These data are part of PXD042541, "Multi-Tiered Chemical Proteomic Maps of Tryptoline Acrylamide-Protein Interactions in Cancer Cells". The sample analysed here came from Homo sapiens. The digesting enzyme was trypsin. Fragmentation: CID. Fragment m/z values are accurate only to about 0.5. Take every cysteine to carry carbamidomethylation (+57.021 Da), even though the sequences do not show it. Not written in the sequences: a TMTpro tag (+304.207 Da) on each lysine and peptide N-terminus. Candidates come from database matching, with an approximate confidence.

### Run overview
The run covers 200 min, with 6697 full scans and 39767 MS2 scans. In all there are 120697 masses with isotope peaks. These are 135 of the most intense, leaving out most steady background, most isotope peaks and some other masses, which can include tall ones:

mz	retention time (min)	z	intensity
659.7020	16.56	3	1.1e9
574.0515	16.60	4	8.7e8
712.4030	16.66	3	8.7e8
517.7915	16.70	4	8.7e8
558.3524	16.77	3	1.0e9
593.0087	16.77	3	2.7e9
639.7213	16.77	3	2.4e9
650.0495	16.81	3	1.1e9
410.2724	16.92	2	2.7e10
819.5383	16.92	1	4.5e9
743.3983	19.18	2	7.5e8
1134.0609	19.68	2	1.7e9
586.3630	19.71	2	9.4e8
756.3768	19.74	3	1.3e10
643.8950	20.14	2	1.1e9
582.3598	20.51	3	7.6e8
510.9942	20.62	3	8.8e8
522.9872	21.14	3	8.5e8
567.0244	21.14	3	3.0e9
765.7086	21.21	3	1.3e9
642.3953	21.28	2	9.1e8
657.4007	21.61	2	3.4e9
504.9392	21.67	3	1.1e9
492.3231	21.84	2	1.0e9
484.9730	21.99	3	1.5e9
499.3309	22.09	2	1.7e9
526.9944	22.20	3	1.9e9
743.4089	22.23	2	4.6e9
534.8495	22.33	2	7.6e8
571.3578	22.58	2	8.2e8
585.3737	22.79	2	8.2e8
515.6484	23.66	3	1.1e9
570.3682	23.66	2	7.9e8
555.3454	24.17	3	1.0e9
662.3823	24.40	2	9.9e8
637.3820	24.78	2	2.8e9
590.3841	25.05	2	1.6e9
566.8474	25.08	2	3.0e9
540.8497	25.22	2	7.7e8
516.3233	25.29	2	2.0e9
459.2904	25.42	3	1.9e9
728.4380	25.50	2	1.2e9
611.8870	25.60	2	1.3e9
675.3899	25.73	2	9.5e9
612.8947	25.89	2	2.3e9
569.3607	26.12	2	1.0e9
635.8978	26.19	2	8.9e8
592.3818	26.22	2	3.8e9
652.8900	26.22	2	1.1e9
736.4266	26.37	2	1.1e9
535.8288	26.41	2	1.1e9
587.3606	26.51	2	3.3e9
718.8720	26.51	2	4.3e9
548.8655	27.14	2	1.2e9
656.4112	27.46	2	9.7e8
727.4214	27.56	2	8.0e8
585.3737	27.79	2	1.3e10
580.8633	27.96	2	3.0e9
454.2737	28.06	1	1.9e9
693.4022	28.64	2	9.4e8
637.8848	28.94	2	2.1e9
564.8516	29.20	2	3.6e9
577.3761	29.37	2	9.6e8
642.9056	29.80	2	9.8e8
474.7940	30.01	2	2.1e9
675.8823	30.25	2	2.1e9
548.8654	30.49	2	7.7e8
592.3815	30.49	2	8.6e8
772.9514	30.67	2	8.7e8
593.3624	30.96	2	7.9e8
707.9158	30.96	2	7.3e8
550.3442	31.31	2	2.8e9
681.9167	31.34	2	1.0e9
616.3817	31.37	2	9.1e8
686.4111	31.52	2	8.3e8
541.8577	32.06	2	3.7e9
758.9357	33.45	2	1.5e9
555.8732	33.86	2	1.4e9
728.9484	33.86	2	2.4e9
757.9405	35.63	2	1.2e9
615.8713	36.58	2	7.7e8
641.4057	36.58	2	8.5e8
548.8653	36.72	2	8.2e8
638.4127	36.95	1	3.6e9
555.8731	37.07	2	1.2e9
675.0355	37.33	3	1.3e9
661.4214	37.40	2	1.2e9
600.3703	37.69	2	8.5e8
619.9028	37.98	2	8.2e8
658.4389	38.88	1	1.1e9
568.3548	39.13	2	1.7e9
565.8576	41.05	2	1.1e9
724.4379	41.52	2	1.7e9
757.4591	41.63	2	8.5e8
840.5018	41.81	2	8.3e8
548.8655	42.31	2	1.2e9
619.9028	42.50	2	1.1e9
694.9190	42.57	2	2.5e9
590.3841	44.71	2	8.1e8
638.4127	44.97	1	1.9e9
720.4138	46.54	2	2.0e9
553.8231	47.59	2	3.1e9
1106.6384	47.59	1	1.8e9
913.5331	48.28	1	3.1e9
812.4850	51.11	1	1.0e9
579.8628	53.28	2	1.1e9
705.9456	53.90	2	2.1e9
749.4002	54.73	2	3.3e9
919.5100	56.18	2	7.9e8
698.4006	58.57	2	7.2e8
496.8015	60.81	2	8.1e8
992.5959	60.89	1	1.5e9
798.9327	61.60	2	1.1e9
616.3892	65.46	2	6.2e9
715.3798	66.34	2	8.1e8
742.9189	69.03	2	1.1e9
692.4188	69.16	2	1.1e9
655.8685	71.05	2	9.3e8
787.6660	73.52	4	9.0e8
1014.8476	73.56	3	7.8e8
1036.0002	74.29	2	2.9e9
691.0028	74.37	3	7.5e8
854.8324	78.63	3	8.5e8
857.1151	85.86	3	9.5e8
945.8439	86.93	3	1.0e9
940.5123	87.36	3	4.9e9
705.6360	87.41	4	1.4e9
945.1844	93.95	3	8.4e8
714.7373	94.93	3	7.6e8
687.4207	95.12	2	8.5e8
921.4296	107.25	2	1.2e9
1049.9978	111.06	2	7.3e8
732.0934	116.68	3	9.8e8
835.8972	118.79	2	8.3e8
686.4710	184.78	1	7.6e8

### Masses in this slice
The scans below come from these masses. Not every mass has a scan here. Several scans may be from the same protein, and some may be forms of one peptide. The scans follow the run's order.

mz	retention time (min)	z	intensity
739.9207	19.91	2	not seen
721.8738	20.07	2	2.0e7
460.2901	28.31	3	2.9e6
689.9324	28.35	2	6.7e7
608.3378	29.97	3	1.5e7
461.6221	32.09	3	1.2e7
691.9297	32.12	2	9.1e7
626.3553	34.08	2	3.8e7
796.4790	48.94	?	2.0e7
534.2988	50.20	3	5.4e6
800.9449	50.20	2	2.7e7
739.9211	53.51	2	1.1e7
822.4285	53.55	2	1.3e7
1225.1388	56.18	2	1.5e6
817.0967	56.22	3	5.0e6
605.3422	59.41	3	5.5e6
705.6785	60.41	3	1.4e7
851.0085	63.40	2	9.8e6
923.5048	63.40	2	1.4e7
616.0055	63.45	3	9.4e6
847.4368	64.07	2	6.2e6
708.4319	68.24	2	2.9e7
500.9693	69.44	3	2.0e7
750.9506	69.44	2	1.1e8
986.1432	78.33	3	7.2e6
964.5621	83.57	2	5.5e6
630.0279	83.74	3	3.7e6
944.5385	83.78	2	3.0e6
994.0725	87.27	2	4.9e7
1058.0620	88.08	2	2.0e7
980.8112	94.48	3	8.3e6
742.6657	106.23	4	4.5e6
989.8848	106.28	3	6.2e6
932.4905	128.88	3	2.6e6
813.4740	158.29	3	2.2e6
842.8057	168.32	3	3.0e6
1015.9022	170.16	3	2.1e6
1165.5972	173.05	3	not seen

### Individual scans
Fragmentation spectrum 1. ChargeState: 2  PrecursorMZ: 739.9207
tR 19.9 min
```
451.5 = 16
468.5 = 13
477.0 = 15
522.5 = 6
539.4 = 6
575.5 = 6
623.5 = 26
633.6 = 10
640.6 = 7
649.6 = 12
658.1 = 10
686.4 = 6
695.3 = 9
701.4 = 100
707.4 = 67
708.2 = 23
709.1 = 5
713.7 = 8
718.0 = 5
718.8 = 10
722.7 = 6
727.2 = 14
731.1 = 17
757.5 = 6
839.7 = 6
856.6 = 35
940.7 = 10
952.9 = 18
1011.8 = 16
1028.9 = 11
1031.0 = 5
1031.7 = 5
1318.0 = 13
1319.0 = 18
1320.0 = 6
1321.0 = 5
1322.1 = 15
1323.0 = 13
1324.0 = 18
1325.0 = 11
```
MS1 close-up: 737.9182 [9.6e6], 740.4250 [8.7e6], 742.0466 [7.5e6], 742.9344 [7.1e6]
Potential peptides: {"YATTDTAK": 0.99}
Protein: CWF19-like protein 2 (CWF19L2, Q2TBE0)
Fragment assignments: b5 856.6, y3 623.5, prec-H2O^2 731.1, y1 451.5, y7 1011.8, b1 468.5, y6 940.7, b3 640.6, b2 539.4, y2 522.5, y5 839.7

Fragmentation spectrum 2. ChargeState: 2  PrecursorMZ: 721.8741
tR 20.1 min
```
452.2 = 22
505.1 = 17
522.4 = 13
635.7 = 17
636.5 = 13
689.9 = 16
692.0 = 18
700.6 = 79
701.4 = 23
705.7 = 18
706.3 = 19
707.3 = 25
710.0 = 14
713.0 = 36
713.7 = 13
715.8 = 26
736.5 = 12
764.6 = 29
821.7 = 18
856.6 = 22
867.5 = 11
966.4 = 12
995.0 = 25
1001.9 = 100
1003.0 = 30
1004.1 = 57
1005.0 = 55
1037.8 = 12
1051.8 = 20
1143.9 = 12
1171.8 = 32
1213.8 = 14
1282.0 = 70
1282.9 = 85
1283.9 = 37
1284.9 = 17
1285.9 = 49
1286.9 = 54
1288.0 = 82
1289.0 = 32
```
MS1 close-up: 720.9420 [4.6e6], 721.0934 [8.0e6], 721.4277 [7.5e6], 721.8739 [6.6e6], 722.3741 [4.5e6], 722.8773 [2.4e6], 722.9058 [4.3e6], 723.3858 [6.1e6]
Potential peptides: {"SALCSQGYPR": 0.90}
Protein: Tubulin epsilon and delta complex protein 1 (TEDC1, Q86SX3)
Fragment assignments: prec-H2O^2 713.0, b8 1171.8, y6 707.3, y9 1051.8, b4 736.5, y7 867.5

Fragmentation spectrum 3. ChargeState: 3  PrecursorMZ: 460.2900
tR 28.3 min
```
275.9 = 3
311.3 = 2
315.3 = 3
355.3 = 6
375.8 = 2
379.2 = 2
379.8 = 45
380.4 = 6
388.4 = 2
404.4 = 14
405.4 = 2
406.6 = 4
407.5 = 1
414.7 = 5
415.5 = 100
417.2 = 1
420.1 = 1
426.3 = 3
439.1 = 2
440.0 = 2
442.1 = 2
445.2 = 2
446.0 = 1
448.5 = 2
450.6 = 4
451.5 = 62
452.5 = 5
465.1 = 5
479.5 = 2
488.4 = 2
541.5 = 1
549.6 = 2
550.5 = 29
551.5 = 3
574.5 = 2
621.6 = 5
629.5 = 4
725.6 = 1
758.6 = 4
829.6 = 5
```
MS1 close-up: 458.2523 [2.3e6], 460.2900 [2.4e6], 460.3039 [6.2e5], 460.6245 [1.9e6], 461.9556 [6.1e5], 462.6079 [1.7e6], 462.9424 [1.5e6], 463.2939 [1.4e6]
Potential peptides: {"VPQEAVK": 0.99}
Protein: Tudor and KH domain-containing protein (TDRKH, Q9Y2W6)
Fragment assignments: b5^2 415.5, y1 451.5, b4^2 379.8, y2 550.5, b1 404.4, y1 iso1 452.5, b5 829.6, y3 621.6, b6^2 465.1, b3 629.5, b4 758.6, y2 iso1 551.5, y2^2 275.9, y6^2 488.4, y4^2 375.8, b1 iso1 405.4

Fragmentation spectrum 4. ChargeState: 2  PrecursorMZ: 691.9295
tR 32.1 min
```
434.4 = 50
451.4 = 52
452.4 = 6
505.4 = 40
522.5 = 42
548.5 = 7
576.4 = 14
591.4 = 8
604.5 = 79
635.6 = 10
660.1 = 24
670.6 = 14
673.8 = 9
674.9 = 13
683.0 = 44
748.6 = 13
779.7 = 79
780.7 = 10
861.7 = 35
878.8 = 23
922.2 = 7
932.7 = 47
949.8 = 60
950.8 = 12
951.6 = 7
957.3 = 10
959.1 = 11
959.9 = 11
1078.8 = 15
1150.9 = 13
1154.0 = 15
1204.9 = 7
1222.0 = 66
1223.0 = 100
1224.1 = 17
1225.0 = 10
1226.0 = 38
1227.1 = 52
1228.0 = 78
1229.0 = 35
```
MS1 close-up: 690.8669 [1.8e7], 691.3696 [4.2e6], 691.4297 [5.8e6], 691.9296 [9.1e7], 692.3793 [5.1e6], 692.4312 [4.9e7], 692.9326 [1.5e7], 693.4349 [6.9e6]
Potential peptides: {"EAVSGLAK": 0.99}
Protein: Transmembrane protein 39B (TMEM39B, Q9GZU3)
Fragment assignments: b3 604.5, y5 779.7, y7 949.8, y1 451.4, b1 434.4, b7 932.7, prec-H2O^2 683.0, y2 522.5, b2 505.4, b6 861.7, y6 878.8, a3 576.4, b5 748.6, y7 iso1 950.8, y3 635.6, y5 iso1 780.7, y1 iso1 452.4

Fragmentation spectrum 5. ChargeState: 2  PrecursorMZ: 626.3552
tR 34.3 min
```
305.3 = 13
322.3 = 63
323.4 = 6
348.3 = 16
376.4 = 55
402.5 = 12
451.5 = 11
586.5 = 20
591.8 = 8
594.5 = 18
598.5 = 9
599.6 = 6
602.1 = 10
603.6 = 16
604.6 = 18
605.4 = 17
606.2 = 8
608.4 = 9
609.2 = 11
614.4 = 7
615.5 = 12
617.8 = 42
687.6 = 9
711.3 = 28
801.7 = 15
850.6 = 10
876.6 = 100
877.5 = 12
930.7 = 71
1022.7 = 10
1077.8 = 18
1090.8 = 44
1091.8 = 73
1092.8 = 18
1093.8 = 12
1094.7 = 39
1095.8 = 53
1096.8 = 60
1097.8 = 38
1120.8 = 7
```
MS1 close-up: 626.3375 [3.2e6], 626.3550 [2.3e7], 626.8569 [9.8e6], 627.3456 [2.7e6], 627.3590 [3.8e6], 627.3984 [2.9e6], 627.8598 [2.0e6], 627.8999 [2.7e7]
Potential peptides: {"APITNEFR": 0.99}
Protein: Nuclear protein AMMECR1 (AMMECR1, Q9Y4X0)
Fragment assignments: y7 876.6, b6 930.7, y2 322.3, b1 376.4, prec-H2O^2 617.8, b3 586.5, b7 1077.8, a1 348.3, b5 801.7, y2-NH3 305.3, y7 iso1 877.5, y3 451.5, b4 687.6

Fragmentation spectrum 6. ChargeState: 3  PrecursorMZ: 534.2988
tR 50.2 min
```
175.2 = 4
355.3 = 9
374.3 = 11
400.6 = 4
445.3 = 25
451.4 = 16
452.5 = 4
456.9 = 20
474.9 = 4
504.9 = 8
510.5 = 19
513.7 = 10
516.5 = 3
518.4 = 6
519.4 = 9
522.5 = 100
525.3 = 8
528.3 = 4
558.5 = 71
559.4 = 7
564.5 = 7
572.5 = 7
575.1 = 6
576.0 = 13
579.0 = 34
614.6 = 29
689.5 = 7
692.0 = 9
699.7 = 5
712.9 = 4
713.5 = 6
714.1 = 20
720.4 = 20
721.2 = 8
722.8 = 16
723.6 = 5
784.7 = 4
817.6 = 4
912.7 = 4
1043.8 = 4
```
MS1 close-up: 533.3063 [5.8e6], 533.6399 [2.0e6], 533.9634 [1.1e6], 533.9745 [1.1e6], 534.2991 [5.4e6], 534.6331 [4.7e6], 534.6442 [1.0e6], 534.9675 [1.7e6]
Potential peptides: {"GPVPEQMLAQAR": 0.98}
Protein: Tubulin epsilon and delta complex protein 1 (TEDC1, Q86SX3)
Fragment assignments: y9^2 or b7^2 522.5, y5 or b3 558.5, b8^2 579.0, b9^2 614.6, y4 445.3, b6^2 456.9, b11^2 714.1, y3 374.3, b7-H2O^2 or y9-H2O^2 513.7, y6 689.5, b6 912.7, y7 817.6, y1 175.2

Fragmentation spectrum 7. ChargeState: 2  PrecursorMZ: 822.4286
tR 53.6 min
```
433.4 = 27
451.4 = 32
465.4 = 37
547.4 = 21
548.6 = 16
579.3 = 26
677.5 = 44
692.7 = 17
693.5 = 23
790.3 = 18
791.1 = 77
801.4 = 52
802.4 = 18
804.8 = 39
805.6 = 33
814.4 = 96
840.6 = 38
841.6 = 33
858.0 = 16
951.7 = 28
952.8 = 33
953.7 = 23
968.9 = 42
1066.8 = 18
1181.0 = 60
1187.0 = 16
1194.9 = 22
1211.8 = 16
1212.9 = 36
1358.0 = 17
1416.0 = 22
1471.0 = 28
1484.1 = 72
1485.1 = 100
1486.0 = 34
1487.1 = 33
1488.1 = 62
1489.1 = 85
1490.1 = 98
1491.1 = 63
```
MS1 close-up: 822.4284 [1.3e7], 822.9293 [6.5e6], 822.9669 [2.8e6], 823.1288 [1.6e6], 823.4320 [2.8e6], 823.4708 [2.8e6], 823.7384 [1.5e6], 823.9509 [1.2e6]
Potential peptides: {"QNQEFSFGNLR": 0.90}
Protein: CWF19-like protein 2 (CWF19L2, Q2TBE0)
Fragment assignments: b4 804.8, y7 840.6, b5 951.7, b1 433.4, y6 693.5, b2 547.4, y10 1211.8

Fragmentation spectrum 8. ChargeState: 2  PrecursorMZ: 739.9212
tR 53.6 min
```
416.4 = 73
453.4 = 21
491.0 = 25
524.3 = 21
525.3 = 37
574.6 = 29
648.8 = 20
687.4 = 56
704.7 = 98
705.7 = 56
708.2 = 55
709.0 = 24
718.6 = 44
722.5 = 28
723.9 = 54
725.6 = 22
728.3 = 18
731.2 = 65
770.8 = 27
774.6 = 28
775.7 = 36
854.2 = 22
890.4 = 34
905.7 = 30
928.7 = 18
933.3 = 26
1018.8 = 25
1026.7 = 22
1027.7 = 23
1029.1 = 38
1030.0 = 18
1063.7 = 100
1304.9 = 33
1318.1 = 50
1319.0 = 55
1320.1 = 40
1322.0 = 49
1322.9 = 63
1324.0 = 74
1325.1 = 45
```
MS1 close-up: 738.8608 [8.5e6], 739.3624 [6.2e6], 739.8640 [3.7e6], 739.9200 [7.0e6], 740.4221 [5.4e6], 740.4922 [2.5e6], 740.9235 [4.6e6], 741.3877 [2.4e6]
Potential peptides: {"GVLLCTDVAAR": 0.50}
Protein: ATP-dependent DNA helicase DDX31 (DDX31, Q9H8H2), if the peptide is right
Fragment assignments: b7 1063.7, y4 416.4, prec-H2O^2 731.2, b10 1304.9, y8 905.7, b3 574.6, y7-H2O 774.6, y9 1018.8, y8^2 453.4

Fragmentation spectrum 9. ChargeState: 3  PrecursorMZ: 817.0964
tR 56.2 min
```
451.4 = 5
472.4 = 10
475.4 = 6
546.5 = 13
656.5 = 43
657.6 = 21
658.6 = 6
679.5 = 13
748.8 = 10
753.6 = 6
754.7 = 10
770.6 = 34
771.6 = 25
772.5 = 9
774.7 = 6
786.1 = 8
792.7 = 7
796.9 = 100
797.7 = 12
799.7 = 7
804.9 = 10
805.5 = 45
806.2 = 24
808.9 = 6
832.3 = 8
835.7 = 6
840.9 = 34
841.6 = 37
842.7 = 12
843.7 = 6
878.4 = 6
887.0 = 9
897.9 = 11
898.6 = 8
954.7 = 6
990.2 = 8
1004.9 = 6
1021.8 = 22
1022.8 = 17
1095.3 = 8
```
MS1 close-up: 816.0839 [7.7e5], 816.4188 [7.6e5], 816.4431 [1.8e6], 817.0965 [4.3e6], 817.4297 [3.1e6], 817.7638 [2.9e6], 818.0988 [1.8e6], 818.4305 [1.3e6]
Potential peptides: {"AGISTTSVCEGQIANPSPISR": 0.90}
Protein: Protein FAM222B (FAM222B, Q8WU58)
Fragment assignments: y6 656.5, y8 841.6, y7 770.6, b14^2 840.9, b8 1021.8, y6 iso1 657.6, b8 iso1 1022.8, b3 546.5, y8 iso1 842.7, b15^2 897.9, b12^2 748.8, y4 472.4, b13^2 804.9, b6 835.7, y9 954.7, y7-NH3 753.6

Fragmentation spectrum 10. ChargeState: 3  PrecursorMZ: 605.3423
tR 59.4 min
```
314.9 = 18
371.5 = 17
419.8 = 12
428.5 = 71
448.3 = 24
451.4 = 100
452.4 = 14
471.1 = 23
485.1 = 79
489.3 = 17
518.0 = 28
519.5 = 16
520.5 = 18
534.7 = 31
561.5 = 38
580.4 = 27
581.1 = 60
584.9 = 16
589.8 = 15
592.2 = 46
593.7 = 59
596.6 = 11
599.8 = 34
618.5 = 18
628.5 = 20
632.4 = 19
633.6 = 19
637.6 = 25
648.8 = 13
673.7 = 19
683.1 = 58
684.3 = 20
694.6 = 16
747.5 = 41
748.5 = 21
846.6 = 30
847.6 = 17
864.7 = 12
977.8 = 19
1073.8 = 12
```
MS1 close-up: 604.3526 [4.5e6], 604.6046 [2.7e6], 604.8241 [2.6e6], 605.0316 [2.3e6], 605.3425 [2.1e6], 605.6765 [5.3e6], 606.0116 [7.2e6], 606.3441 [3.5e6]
Potential peptides: {"VSHLNLVDLAGSER": 0.99}
Protein: Centromere-associated protein E (CENPE, Q02224)
Fragment assignments: b6^2 485.1, b5^2 428.5, y11^2 593.7, b8^2 592.2, y7 747.5, prec-H2O^3 599.8, b7^2 534.7, y8 846.6, y4 448.3, y7 iso1 748.5, b10^2 684.3, b3 628.5, y6 632.4, b3^2 314.9, b4^2 371.5, y8 iso1 847.6, y5 519.5, b9^2 648.8, y10 1073.8

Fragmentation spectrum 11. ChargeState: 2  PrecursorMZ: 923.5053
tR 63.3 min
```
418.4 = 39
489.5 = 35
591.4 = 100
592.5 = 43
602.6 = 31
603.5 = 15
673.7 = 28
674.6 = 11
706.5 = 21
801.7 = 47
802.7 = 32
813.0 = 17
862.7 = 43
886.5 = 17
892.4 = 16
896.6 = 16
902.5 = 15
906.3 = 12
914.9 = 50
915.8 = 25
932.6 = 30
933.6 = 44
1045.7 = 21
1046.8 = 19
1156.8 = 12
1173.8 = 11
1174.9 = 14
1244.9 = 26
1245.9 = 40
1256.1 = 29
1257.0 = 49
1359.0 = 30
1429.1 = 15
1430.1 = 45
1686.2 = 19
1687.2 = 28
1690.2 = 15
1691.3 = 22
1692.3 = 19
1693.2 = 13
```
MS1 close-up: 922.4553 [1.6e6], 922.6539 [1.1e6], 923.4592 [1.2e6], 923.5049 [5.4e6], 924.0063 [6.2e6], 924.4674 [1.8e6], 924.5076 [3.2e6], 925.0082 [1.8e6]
Potential peptides: {"LALAQLPEDGSQGSR": 0.99}
Protein: Tubulin epsilon and delta complex protein 1 (TEDC1, Q86SX3)
Fragment assignments: y6 591.4, prec-H2O^2 914.9, b5 801.7, y6 iso1 592.5, b1 418.4, b2 489.5, b3 602.6, y9 932.6, b4 673.7, y12 1244.9, y7 706.5, y10 1045.7, b3 iso1 603.5, y14 1429.1, y11-NH3 1156.8, b4 iso1 674.6, y11 1173.8

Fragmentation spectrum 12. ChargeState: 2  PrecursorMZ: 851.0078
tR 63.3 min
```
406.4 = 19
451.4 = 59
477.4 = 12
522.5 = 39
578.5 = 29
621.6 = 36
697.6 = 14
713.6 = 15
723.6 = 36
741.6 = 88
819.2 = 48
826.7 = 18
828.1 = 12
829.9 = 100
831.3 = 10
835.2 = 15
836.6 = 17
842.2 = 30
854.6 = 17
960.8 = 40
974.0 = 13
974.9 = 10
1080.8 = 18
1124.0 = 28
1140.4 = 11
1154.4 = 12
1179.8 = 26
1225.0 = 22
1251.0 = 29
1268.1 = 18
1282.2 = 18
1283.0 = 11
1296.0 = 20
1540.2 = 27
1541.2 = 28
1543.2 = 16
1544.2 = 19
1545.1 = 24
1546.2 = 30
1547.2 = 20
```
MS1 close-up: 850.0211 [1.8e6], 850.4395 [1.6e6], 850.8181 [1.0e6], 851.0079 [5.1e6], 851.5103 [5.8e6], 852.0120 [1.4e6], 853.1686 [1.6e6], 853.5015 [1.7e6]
Potential peptides: {"TATYLPEVAK": 0.99}
Protein: Nuclear protein AMMECR1 (AMMECR1, Q9Y4X0) (or a close relative)
Fragment assignments: b4 741.6, y1 451.4, y6 960.8, y2 522.5, b4-H2O 723.6, y3 621.6, prec-H2O^2 842.2, b3 578.5, b9 1251.0, y7 1124.0, b8 1179.8, y8 1225.0, y9 1296.0, b1 406.4, a5 826.7, b7 1080.8, b5-H2O 836.6, b5 854.6, a4 713.6, b2 477.4

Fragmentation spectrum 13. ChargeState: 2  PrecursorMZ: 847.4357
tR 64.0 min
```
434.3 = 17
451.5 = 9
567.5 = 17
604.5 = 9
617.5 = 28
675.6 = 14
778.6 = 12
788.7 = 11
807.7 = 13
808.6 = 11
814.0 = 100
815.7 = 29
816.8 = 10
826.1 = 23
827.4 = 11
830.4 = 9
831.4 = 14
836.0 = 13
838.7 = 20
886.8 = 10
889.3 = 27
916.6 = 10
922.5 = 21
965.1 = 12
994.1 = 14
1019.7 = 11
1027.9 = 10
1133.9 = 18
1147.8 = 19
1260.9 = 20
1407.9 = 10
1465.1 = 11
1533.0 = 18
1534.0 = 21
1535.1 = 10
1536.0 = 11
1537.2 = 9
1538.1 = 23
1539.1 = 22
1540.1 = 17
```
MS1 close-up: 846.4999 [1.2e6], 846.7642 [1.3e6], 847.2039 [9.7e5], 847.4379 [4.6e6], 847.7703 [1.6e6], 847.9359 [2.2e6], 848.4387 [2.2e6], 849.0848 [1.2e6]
Potential peptides: {"ELGALQQCWER": 0.99}
Protein: Tubulin epsilon and delta complex protein 1 (TEDC1, Q86SX3)
Fragment assignments: y10 1260.9, prec-H2O^2 838.7, y9 1147.8, b1 434.3, b4 675.6, y5 778.6, y7 1019.7, b5 788.7, b6 916.6, b7-NH3 1027.9, b3 604.5

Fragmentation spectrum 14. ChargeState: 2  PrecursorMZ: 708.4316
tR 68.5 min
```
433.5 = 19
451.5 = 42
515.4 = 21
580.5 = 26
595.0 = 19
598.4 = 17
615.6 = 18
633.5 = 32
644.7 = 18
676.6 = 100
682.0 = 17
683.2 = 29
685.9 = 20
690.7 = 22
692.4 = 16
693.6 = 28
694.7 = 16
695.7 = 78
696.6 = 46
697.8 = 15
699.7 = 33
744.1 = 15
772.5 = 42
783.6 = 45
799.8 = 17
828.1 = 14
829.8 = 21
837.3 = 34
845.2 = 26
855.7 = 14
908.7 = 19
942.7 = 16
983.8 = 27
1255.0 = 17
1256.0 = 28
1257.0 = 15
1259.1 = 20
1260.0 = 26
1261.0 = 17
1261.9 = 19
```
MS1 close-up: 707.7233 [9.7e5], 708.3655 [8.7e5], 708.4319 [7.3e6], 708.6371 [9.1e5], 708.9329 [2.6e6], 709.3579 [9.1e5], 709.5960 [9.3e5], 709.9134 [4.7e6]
Potential peptides: {"QSIPVLLEGR": 0.90}
Protein: ATP-dependent DNA helicase DDX31 (DDX31, Q9H8H2)
Fragment assignments: y7 783.6, prec-H2O^2 699.7, b3 633.5, y9 983.8, b5 829.8, b1 433.5, b3-H2O 615.6, b6 942.7

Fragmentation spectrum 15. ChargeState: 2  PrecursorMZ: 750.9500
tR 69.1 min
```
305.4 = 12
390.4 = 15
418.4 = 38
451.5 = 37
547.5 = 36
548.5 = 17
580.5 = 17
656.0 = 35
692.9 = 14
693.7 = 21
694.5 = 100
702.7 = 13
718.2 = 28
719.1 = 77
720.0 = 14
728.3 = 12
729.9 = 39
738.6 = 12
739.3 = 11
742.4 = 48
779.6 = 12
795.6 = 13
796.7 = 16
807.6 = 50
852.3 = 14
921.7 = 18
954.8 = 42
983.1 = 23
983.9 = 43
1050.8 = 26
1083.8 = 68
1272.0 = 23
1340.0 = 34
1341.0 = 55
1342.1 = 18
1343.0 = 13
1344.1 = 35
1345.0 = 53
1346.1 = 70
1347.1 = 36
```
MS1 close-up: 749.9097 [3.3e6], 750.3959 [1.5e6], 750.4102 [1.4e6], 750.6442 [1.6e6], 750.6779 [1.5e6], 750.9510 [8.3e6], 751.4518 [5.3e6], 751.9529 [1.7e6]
Potential peptides: {"IEFINEK": 0.99}
Protein: Nuclear protein AMMECR1 (AMMECR1, Q9Y4X0) (or a close relative)
Fragment assignments: y3 or b3 694.5, y6 1083.8, y4 807.6, prec-H2O^2 742.4, y5 954.8, b1 418.4, y1 451.5, b2 547.5, b6 1050.8, b5 921.7, b2 iso1 548.5, y2 580.5, a1 390.4

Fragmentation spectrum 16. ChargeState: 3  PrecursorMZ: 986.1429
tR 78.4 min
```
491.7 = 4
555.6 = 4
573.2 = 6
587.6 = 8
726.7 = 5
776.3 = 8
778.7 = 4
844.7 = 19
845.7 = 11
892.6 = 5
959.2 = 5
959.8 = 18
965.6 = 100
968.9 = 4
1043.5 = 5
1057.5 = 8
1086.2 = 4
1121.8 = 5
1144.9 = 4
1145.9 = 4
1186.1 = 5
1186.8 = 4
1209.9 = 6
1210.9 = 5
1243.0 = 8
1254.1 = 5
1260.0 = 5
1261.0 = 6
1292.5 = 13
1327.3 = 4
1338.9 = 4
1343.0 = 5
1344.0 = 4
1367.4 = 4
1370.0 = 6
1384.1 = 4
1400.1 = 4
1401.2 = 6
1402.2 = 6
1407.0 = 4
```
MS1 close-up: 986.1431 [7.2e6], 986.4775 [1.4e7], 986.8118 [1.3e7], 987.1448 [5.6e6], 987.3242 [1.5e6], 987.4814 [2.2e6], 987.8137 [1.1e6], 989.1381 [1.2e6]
Potential peptides: {"FYYNTSEQNVM[+15.9949]DYHGAEIVSLR": 0.90}
Protein: Uncharacterized protein C3orf38 (C3orf38, Q5JPI3)
Fragment assignments: a5 965.6, y8 844.7, y8 iso1 845.7, y10^2 573.2, b7 1209.9, b7 iso1 1210.9, b4 892.6, b3 778.7

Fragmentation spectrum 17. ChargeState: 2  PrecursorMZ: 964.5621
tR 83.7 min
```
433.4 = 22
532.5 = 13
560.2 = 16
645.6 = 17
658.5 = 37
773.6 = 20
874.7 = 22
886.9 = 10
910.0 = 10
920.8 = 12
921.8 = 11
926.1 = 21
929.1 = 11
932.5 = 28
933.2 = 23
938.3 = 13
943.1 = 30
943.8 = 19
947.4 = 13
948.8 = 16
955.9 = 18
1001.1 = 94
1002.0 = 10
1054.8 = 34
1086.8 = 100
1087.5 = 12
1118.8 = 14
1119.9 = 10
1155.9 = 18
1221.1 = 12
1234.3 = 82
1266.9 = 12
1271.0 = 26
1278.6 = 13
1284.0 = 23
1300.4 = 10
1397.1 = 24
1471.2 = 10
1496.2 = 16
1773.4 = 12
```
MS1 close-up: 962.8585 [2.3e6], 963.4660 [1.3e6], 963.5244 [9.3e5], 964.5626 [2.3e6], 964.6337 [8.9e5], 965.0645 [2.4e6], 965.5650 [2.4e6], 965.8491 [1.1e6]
Potential peptides: {"QVIQTPLADSLPVSR": 0.99}
Protein: Myotubularin-related protein 5 (SBF1, O95248)
Fragment assignments: y6 658.5, y10 1054.8, b9 1271.0, y13 1397.1, y12 1284.0, b5 874.7, b1 433.4, y7 or b4 773.6, prec-H2O^2 955.9, y11 or b8 1155.9, b3 645.6, y14 1496.2, b2 532.5, y12-NH3 1266.9, b11 1471.2

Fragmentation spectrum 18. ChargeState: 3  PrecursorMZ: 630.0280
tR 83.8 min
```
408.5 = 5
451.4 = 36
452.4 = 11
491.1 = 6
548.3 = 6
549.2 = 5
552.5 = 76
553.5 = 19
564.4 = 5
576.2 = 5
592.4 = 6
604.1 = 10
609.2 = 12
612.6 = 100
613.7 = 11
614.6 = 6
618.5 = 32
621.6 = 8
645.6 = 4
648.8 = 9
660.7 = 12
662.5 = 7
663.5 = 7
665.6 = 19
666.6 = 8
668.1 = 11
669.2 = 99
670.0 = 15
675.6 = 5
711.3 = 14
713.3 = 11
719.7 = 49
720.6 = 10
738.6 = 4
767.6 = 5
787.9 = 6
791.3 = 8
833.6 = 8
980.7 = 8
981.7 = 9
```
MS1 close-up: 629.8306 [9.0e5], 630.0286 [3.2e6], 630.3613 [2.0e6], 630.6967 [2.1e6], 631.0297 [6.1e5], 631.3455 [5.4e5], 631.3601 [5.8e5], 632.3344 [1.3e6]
Potential peptides: {"ELQSAFNEITK": 0.99}
Protein: Centromere-associated protein E (CENPE, Q02224)
Fragment assignments: b8^2 612.6, b9^2 669.2, y2 552.5, b10^2 719.7, y1 451.4, y3 665.6, y2 iso1 553.5, y1 iso1 452.4, b6 980.7, y3 iso1 666.6, b5 833.6, y9-H2O^2 662.5, b6^2 491.1, b3 675.6, b5-H2O^2 408.5

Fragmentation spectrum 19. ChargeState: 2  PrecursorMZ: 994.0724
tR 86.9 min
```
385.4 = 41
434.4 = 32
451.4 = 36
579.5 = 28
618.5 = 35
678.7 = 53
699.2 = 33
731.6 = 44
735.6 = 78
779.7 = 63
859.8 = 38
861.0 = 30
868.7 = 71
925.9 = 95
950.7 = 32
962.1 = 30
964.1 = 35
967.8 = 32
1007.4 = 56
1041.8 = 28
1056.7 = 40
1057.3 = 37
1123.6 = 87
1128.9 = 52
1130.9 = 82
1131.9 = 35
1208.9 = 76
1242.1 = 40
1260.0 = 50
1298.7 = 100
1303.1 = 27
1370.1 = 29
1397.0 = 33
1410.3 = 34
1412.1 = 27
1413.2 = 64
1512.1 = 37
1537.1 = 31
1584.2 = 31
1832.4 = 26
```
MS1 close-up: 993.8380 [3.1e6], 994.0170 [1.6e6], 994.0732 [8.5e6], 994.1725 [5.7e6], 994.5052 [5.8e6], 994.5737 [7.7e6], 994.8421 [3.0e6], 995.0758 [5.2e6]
Potential peptides: {"ELALQSFDTVQK": 0.99}
Protein: ATP-dependent DNA helicase DDX31 (DDX31, Q9H8H2)
Fragment assignments: b8 1208.9, y4 779.7, y3 678.7, y7 1128.9, b4 731.6, b5 859.8, y1 451.4, b3 618.5, b1 434.4, b11 1537.1, y9 1370.1, y2 579.5, y6 1041.8

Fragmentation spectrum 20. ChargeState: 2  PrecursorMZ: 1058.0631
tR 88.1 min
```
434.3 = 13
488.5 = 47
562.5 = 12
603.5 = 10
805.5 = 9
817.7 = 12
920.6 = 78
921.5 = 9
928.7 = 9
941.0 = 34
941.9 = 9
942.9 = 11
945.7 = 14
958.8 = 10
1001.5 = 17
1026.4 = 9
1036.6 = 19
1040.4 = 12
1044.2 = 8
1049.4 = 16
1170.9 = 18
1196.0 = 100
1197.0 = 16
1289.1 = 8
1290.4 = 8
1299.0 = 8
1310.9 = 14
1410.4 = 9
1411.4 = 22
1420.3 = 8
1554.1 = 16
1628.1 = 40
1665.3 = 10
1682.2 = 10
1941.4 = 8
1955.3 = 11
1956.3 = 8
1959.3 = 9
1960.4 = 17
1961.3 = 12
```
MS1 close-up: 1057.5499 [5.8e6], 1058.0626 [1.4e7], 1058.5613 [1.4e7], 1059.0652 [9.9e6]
Potential peptides: {"EQGWDHIQTIDSLLR": 0.99}
Protein: Nuclear protein AMMECR1 (AMMECR1, Q9Y4X0)
Fragment assignments: y10 1196.0, b5 920.6, y4 488.5, b11 1628.1, b7 1170.9, y10 iso1 1197.0, prec-H2O^2 1049.4, y13 1554.1, y8 945.7, y11 1310.9, b1 434.3, y7 817.7, b2 562.5, y14 1682.2, y5 603.5, b5 iso1 921.5, b4 805.5, y8-NH3 928.7, b14 1941.4, b8 1299.0

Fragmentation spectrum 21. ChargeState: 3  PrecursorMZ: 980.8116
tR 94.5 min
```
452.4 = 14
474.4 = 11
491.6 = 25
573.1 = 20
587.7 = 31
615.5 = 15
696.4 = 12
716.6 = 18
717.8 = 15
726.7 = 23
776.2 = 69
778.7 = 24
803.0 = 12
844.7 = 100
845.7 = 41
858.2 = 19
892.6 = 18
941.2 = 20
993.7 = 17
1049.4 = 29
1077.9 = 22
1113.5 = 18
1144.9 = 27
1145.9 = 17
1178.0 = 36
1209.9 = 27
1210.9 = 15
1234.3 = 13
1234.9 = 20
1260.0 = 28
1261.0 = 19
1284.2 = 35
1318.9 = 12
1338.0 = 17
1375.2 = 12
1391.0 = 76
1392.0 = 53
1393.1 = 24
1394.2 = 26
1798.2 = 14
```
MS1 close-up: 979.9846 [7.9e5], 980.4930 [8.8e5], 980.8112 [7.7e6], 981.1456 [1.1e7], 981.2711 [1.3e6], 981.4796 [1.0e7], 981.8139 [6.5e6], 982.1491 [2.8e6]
Compared with scan 16, this peptide measures about 15.99 Da lighter. Shared peaks include scan 16's b3, b4, b7, y8 and y10^2.
Potential peptides: {"FYYNTSEQNVMDYHGAEIVSLR": 0.99}
Protein: Uncharacterized protein C3orf38 (C3orf38, Q5JPI3)
Fragment assignments: y8 844.7, y12 1391.0, b10^2 or y20^3 776.2, y12 iso1 1392.0, y8 iso1 845.7, b17^2 1178.0, y5 587.7, b14^2 1049.4, y11 1260.0, b7 1209.9, y10 1144.9, y9^2 or y13-H2O^3 491.6, b3 778.7, b9^2 726.7, b15^2 1077.9, y10^2 573.1, y11 iso1 1261.0, y6 716.6, b4 892.6, b5 993.7, y10 iso1 1145.9, b8 1338.0, b7 iso1 1210.9, b1 452.4, b18^2 1234.3

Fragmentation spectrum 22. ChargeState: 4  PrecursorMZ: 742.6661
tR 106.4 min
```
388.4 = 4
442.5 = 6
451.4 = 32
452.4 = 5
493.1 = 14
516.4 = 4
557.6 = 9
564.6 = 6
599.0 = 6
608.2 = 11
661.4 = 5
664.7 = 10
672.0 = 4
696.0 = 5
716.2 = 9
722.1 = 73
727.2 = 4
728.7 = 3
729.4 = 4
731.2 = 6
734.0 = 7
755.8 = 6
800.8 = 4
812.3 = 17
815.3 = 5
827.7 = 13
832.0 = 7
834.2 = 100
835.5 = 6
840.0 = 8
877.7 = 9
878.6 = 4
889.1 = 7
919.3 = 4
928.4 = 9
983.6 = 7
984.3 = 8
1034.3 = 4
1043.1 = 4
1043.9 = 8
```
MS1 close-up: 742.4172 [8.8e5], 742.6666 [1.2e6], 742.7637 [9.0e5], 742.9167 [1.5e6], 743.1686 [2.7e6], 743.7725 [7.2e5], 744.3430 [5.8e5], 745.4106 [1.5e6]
Potential peptides: {"DMATETDASLSTLLTETKK": 0.90}
Protein: Tudor and KH domain-containing protein (TDRKH, Q9Y2W6)
Fragment assignments: b5-H2O 834.2, y1 451.4, y3^2 493.1, y5^2 608.2, y6^2 664.7, y4^2 557.6, b15^2 928.4, b14^2 877.7, y2^2 442.5, y9^2 815.3, y1 iso1 452.4, b17^2 1043.1

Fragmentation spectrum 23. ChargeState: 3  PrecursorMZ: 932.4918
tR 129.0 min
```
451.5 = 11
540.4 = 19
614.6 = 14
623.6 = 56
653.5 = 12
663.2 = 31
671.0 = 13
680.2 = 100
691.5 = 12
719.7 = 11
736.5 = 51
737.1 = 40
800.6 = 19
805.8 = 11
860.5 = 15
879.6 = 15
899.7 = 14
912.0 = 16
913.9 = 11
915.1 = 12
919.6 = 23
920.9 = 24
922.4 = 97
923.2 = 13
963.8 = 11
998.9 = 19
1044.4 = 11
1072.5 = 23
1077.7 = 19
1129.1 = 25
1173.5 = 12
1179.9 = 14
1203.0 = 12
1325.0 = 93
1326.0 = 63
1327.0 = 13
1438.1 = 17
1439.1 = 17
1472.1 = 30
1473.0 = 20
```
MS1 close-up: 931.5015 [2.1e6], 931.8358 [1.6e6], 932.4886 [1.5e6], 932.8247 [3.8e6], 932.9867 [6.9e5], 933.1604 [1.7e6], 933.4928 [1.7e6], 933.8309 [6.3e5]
Potential peptides: {"EEGAGGSAGGPALLPAEGAVFLTTYR": 0.90}
Protein: Myotubularin-related protein 5 (SBF1, O95248)
Fragment assignments: b13^2 680.2, y12 1325.0, y12 iso1 1326.0, b12^2 623.6, b14^2 736.5, y12^2 663.2, b14 1472.1, b21^2 1072.5, b14 iso1 1473.0, b20^2 998.9, b10 1077.7, y6 800.6, y4 540.4, y13 1438.1, y13 iso1 1439.1, y11^2 614.6, y7 899.7, b13-H2O^2 671.0, b4 691.5, y5 653.5, b8 963.8, y13^2 719.7, b18^2 913.9, b6 805.8, y22-H2O^2 1044.4

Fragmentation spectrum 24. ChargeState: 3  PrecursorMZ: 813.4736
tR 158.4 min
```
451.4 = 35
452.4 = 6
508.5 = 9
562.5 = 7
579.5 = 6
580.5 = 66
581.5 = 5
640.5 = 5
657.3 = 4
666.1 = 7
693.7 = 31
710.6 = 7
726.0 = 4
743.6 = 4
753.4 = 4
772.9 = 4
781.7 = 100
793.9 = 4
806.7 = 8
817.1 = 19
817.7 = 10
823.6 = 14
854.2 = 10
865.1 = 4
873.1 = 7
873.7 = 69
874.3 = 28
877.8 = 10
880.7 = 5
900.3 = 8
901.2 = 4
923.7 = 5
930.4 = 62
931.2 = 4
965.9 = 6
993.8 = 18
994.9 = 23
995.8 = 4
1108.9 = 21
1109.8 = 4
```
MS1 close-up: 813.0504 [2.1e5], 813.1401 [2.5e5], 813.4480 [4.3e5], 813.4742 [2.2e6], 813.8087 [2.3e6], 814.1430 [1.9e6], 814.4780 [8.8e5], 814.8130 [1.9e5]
Potential peptides: {"EYLIGLDPENLALLEK": 0.99}
Protein: Peroxisomal carnitine O-octanoyltransferase (CROT, Q9UKG9)
Fragment assignments: b11^2 781.7, b13^2 873.7, y2 580.5, b14^2 930.4, y1 451.4, y3 693.7, b15^2 994.9, b7 1108.9, b12^2 817.1, b6 993.8, b4 823.6, y5 877.8, y4 806.7, y2-H2O 562.5, y9^2 666.1, b3 710.6, b2-H2O 579.5, y1 iso1 452.4, y2 iso1 581.5, b5 880.7, b7 iso1 1109.8

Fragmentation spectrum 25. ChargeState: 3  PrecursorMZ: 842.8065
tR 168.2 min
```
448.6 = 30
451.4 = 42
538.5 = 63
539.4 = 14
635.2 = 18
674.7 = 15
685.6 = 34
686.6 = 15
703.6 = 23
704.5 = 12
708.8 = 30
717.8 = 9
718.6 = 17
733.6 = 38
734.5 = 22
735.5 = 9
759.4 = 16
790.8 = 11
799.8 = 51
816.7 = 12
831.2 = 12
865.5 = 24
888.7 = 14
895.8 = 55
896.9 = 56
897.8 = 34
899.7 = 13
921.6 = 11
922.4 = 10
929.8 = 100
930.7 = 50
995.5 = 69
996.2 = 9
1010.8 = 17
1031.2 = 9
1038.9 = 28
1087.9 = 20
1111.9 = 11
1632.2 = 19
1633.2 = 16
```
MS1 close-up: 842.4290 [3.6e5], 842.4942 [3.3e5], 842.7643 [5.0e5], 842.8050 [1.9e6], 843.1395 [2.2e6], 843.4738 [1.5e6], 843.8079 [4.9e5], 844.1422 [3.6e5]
Potential peptides: {"EEGLPVPELFTDPLFSK": 0.99}
Protein: Peroxisomal carnitine O-octanoyltransferase (CROT, Q9UKG9)
Fragment assignments: b6 929.8, b15^2 995.5, y2 538.5, y5 895.8, y11^2 799.8, b6 iso1 930.7, y1 451.4, b4 733.6, y3 685.6, y5^2 448.6, b10^2 708.8, b4 iso1 734.5, b12 1632.2, b9^2 635.2, y6 1010.8, b12 iso1 1633.2, y2 iso1 539.4, y13-H2O^2 888.7, b12^2 816.7, y11-H2O^2 790.8, b14^2 921.6, y7 1111.9

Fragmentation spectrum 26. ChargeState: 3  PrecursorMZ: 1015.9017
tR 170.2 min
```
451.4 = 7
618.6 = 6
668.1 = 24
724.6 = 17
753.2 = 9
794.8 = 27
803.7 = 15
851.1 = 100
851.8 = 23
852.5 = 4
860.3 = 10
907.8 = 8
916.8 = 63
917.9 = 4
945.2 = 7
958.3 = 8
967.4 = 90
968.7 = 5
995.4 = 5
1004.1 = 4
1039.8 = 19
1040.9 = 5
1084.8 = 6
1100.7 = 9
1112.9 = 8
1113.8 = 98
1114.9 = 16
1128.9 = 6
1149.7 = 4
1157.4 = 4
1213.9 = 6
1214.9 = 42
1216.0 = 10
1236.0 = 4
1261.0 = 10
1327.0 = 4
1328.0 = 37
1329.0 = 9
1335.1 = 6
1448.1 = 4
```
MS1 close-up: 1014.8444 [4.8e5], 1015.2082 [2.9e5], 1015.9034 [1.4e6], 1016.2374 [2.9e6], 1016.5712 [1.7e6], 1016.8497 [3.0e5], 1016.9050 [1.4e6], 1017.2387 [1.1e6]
Potential peptides: {"VTEYLEPVVLGTIITPDEYTGK": 0.90}
Protein: Translation factor GUF1, mitochondrial (GUF1, Q8N442)
Fragment assignments: b13-H2O^2 851.1, y7 1113.8, b15^2 967.4, b14^2 916.8, y8 1214.9, y9 1328.0, b12-H2O^2 794.8, b9^2 668.1, b6 1039.8, b10^2 724.6, y7 iso1 1114.9, b12^2 803.7, y8 iso1 1216.0, b20-H2O^2 1261.0, b13^2 860.3, y9 iso1 1329.0, b11^2 753.2, b14-H2O^2 907.8, b15-H2O^2 958.3, b9 1335.1, b8^2 618.6, b18-H2O^2 1128.9, b6 iso1 1040.9, y16-H2O^2 995.4, b8 1236.0, b10 1448.1, y16^2 1004.1

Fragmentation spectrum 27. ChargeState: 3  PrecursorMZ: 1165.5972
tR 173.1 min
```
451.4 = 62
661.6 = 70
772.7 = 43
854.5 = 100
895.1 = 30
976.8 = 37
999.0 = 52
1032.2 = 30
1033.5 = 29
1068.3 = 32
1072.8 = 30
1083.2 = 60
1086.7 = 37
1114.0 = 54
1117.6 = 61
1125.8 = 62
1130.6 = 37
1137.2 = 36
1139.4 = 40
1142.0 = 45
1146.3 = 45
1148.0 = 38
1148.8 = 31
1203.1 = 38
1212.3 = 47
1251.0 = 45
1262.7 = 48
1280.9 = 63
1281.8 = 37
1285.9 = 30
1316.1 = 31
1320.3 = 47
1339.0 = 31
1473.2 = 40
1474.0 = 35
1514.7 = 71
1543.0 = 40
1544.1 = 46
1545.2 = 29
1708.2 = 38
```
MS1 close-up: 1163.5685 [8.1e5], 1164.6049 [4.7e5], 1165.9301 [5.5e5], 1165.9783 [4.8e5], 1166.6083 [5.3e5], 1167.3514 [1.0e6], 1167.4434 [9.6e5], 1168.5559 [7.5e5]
Potential peptides: {"VLGTLENGNLDLYFVDFGDN[+0.9840]GDCPLK": 0.40, "VLGTLEN[+0.9840]GNLDLYFVDFGDNGDCPLK": 0.25}
The peaks do not settle the modification site.
Protein: Tudor and KH domain-containing protein (TDRKH, Q9Y2W6), if the peptide is right
Fragment assignments under the best match: y3 661.6, y9 1280.9, y1 451.4, b12 1544.1, y11 1543.0, y9 iso1 1281.8, y14^2 976.8, b10 1316.1, y13^2 895.1, b12 iso1 1545.2

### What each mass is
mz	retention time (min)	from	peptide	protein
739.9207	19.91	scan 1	YATTDTAK	CWF19L2
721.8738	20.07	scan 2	SALCSQGYPR	TEDC1
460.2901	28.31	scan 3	VPQEAVK	TDRKH
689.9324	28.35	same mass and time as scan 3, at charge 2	VPQEAVK	TDRKH
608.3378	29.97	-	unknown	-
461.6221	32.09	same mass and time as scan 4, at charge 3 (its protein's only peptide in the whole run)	EAVSGLAK	TMEM39B (rests on one peptide)
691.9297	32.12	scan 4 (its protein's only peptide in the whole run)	EAVSGLAK	TMEM39B (rests on one peptide)
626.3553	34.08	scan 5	APITNEFR	AMMECR1
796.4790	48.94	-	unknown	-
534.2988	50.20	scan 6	GPVPEQMLAQAR	TEDC1
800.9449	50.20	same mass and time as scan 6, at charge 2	GPVPEQMLAQAR	TEDC1
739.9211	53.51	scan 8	GVLLCTDVAAR (only a guess)	DDX31, if the peptide is right
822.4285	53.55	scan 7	QNQEFSFGNLR	CWF19L2
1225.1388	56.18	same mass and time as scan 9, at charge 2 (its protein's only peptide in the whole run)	AGISTTSVCEGQIANPSPISR	FAM222B (rests on one peptide)
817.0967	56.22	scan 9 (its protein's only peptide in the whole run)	AGISTTSVCEGQIANPSPISR	FAM222B (rests on one peptide)
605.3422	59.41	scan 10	VSHLNLVDLAGSER	CENPE
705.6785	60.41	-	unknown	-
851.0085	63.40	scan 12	TATYLPEVAK	AMMECR1 (or a close relative)
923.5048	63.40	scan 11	LALAQLPEDGSQGSR	TEDC1
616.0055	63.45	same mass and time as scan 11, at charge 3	LALAQLPEDGSQGSR	TEDC1
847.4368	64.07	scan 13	ELGALQQCWER	TEDC1
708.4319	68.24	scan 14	QSIPVLLEGR	DDX31
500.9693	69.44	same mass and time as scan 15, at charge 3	IEFINEK	AMMECR1 (or a close relative)
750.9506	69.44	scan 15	IEFINEK	AMMECR1 (or a close relative)
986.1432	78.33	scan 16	FYYNTSEQNVM[+15.9949]DYHGAEIVSLR	C3orf38
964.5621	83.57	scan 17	QVIQTPLADSLPVSR	SBF1
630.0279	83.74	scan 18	ELQSAFNEITK	CENPE
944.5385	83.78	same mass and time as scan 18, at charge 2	ELQSAFNEITK	CENPE
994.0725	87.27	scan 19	ELALQSFDTVQK	DDX31
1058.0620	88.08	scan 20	EQGWDHIQTIDSLLR	AMMECR1
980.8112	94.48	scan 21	FYYNTSEQNVMDYHGAEIVSLR	C3orf38
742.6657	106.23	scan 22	DMATETDASLSTLLTETKK	TDRKH
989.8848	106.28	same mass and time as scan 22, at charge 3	DMATETDASLSTLLTETKK	TDRKH
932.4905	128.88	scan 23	EEGAGGSAGGPALLPAEGAVFLTTYR	SBF1
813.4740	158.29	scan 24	EYLIGLDPENLALLEK	CROT
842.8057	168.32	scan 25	EEGLPVPELFTDPLFSK	CROT
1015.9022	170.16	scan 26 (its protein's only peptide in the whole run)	VTEYLEPVVLGTIITPDEYTGK	GUF1 (rests on one peptide)
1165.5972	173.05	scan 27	VLGTLENGNLDLYFVDFGDN[+0.9840]GDCPLK (only a guess)	TDRKH, if the peptide is right

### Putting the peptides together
- Scans 1 and 7: 2 peptides of CWF19-like protein 2 (CWF19L2, Q2TBE0). These scans cover residues 318-325 and 355-365 of its 894 residues.
- Scans 2, 6, 11 and 13: 4 peptides of Tubulin epsilon and delta complex protein 1 (TEDC1, Q86SX3). These scans cover residues 84-108, 121-132 and 410-420 of its 495 residues.
- Scans 3 and 22: 2 peptides of Tudor and KH domain-containing protein (TDRKH, Q9Y2W6). These scans cover residues 59-65 and 511-529 of its 561 residues. Scan 27 may belong here too.
- Scans 5, 12, 15 and 20: 4 peptides of Nuclear protein AMMECR1 (AMMECR1, Q9Y4X0). These scans cover residues 241-247, 252-276 and 282-289 of its 333 residues. 2 of the peptides could also come from a close relative.
- Scans 10 and 18: 2 peptides of Centromere-associated protein E (CENPE, Q02224). These scans cover residues 228-241 and 689-699 of its 2701 residues.
- Scans 14 and 19: 2 peptides of ATP-dependent DNA helicase DDX31 (DDX31, Q9H8H2). These scans cover residues 260-269 and 316-327 of its 851 residues. Scan 8 may belong here too.
- Scans 17 and 23: 2 peptides of Myotubularin-related protein 5 (SBF1, O95248). These scans cover residues 195-209 and 911-936 of its 1868 residues.
- Scans 24 and 25: 2 peptides of Peroxisomal carnitine O-octanoyltransferase (CROT, Q9UKG9). These scans cover residues 253-268 and 516-532 of its 612 residues.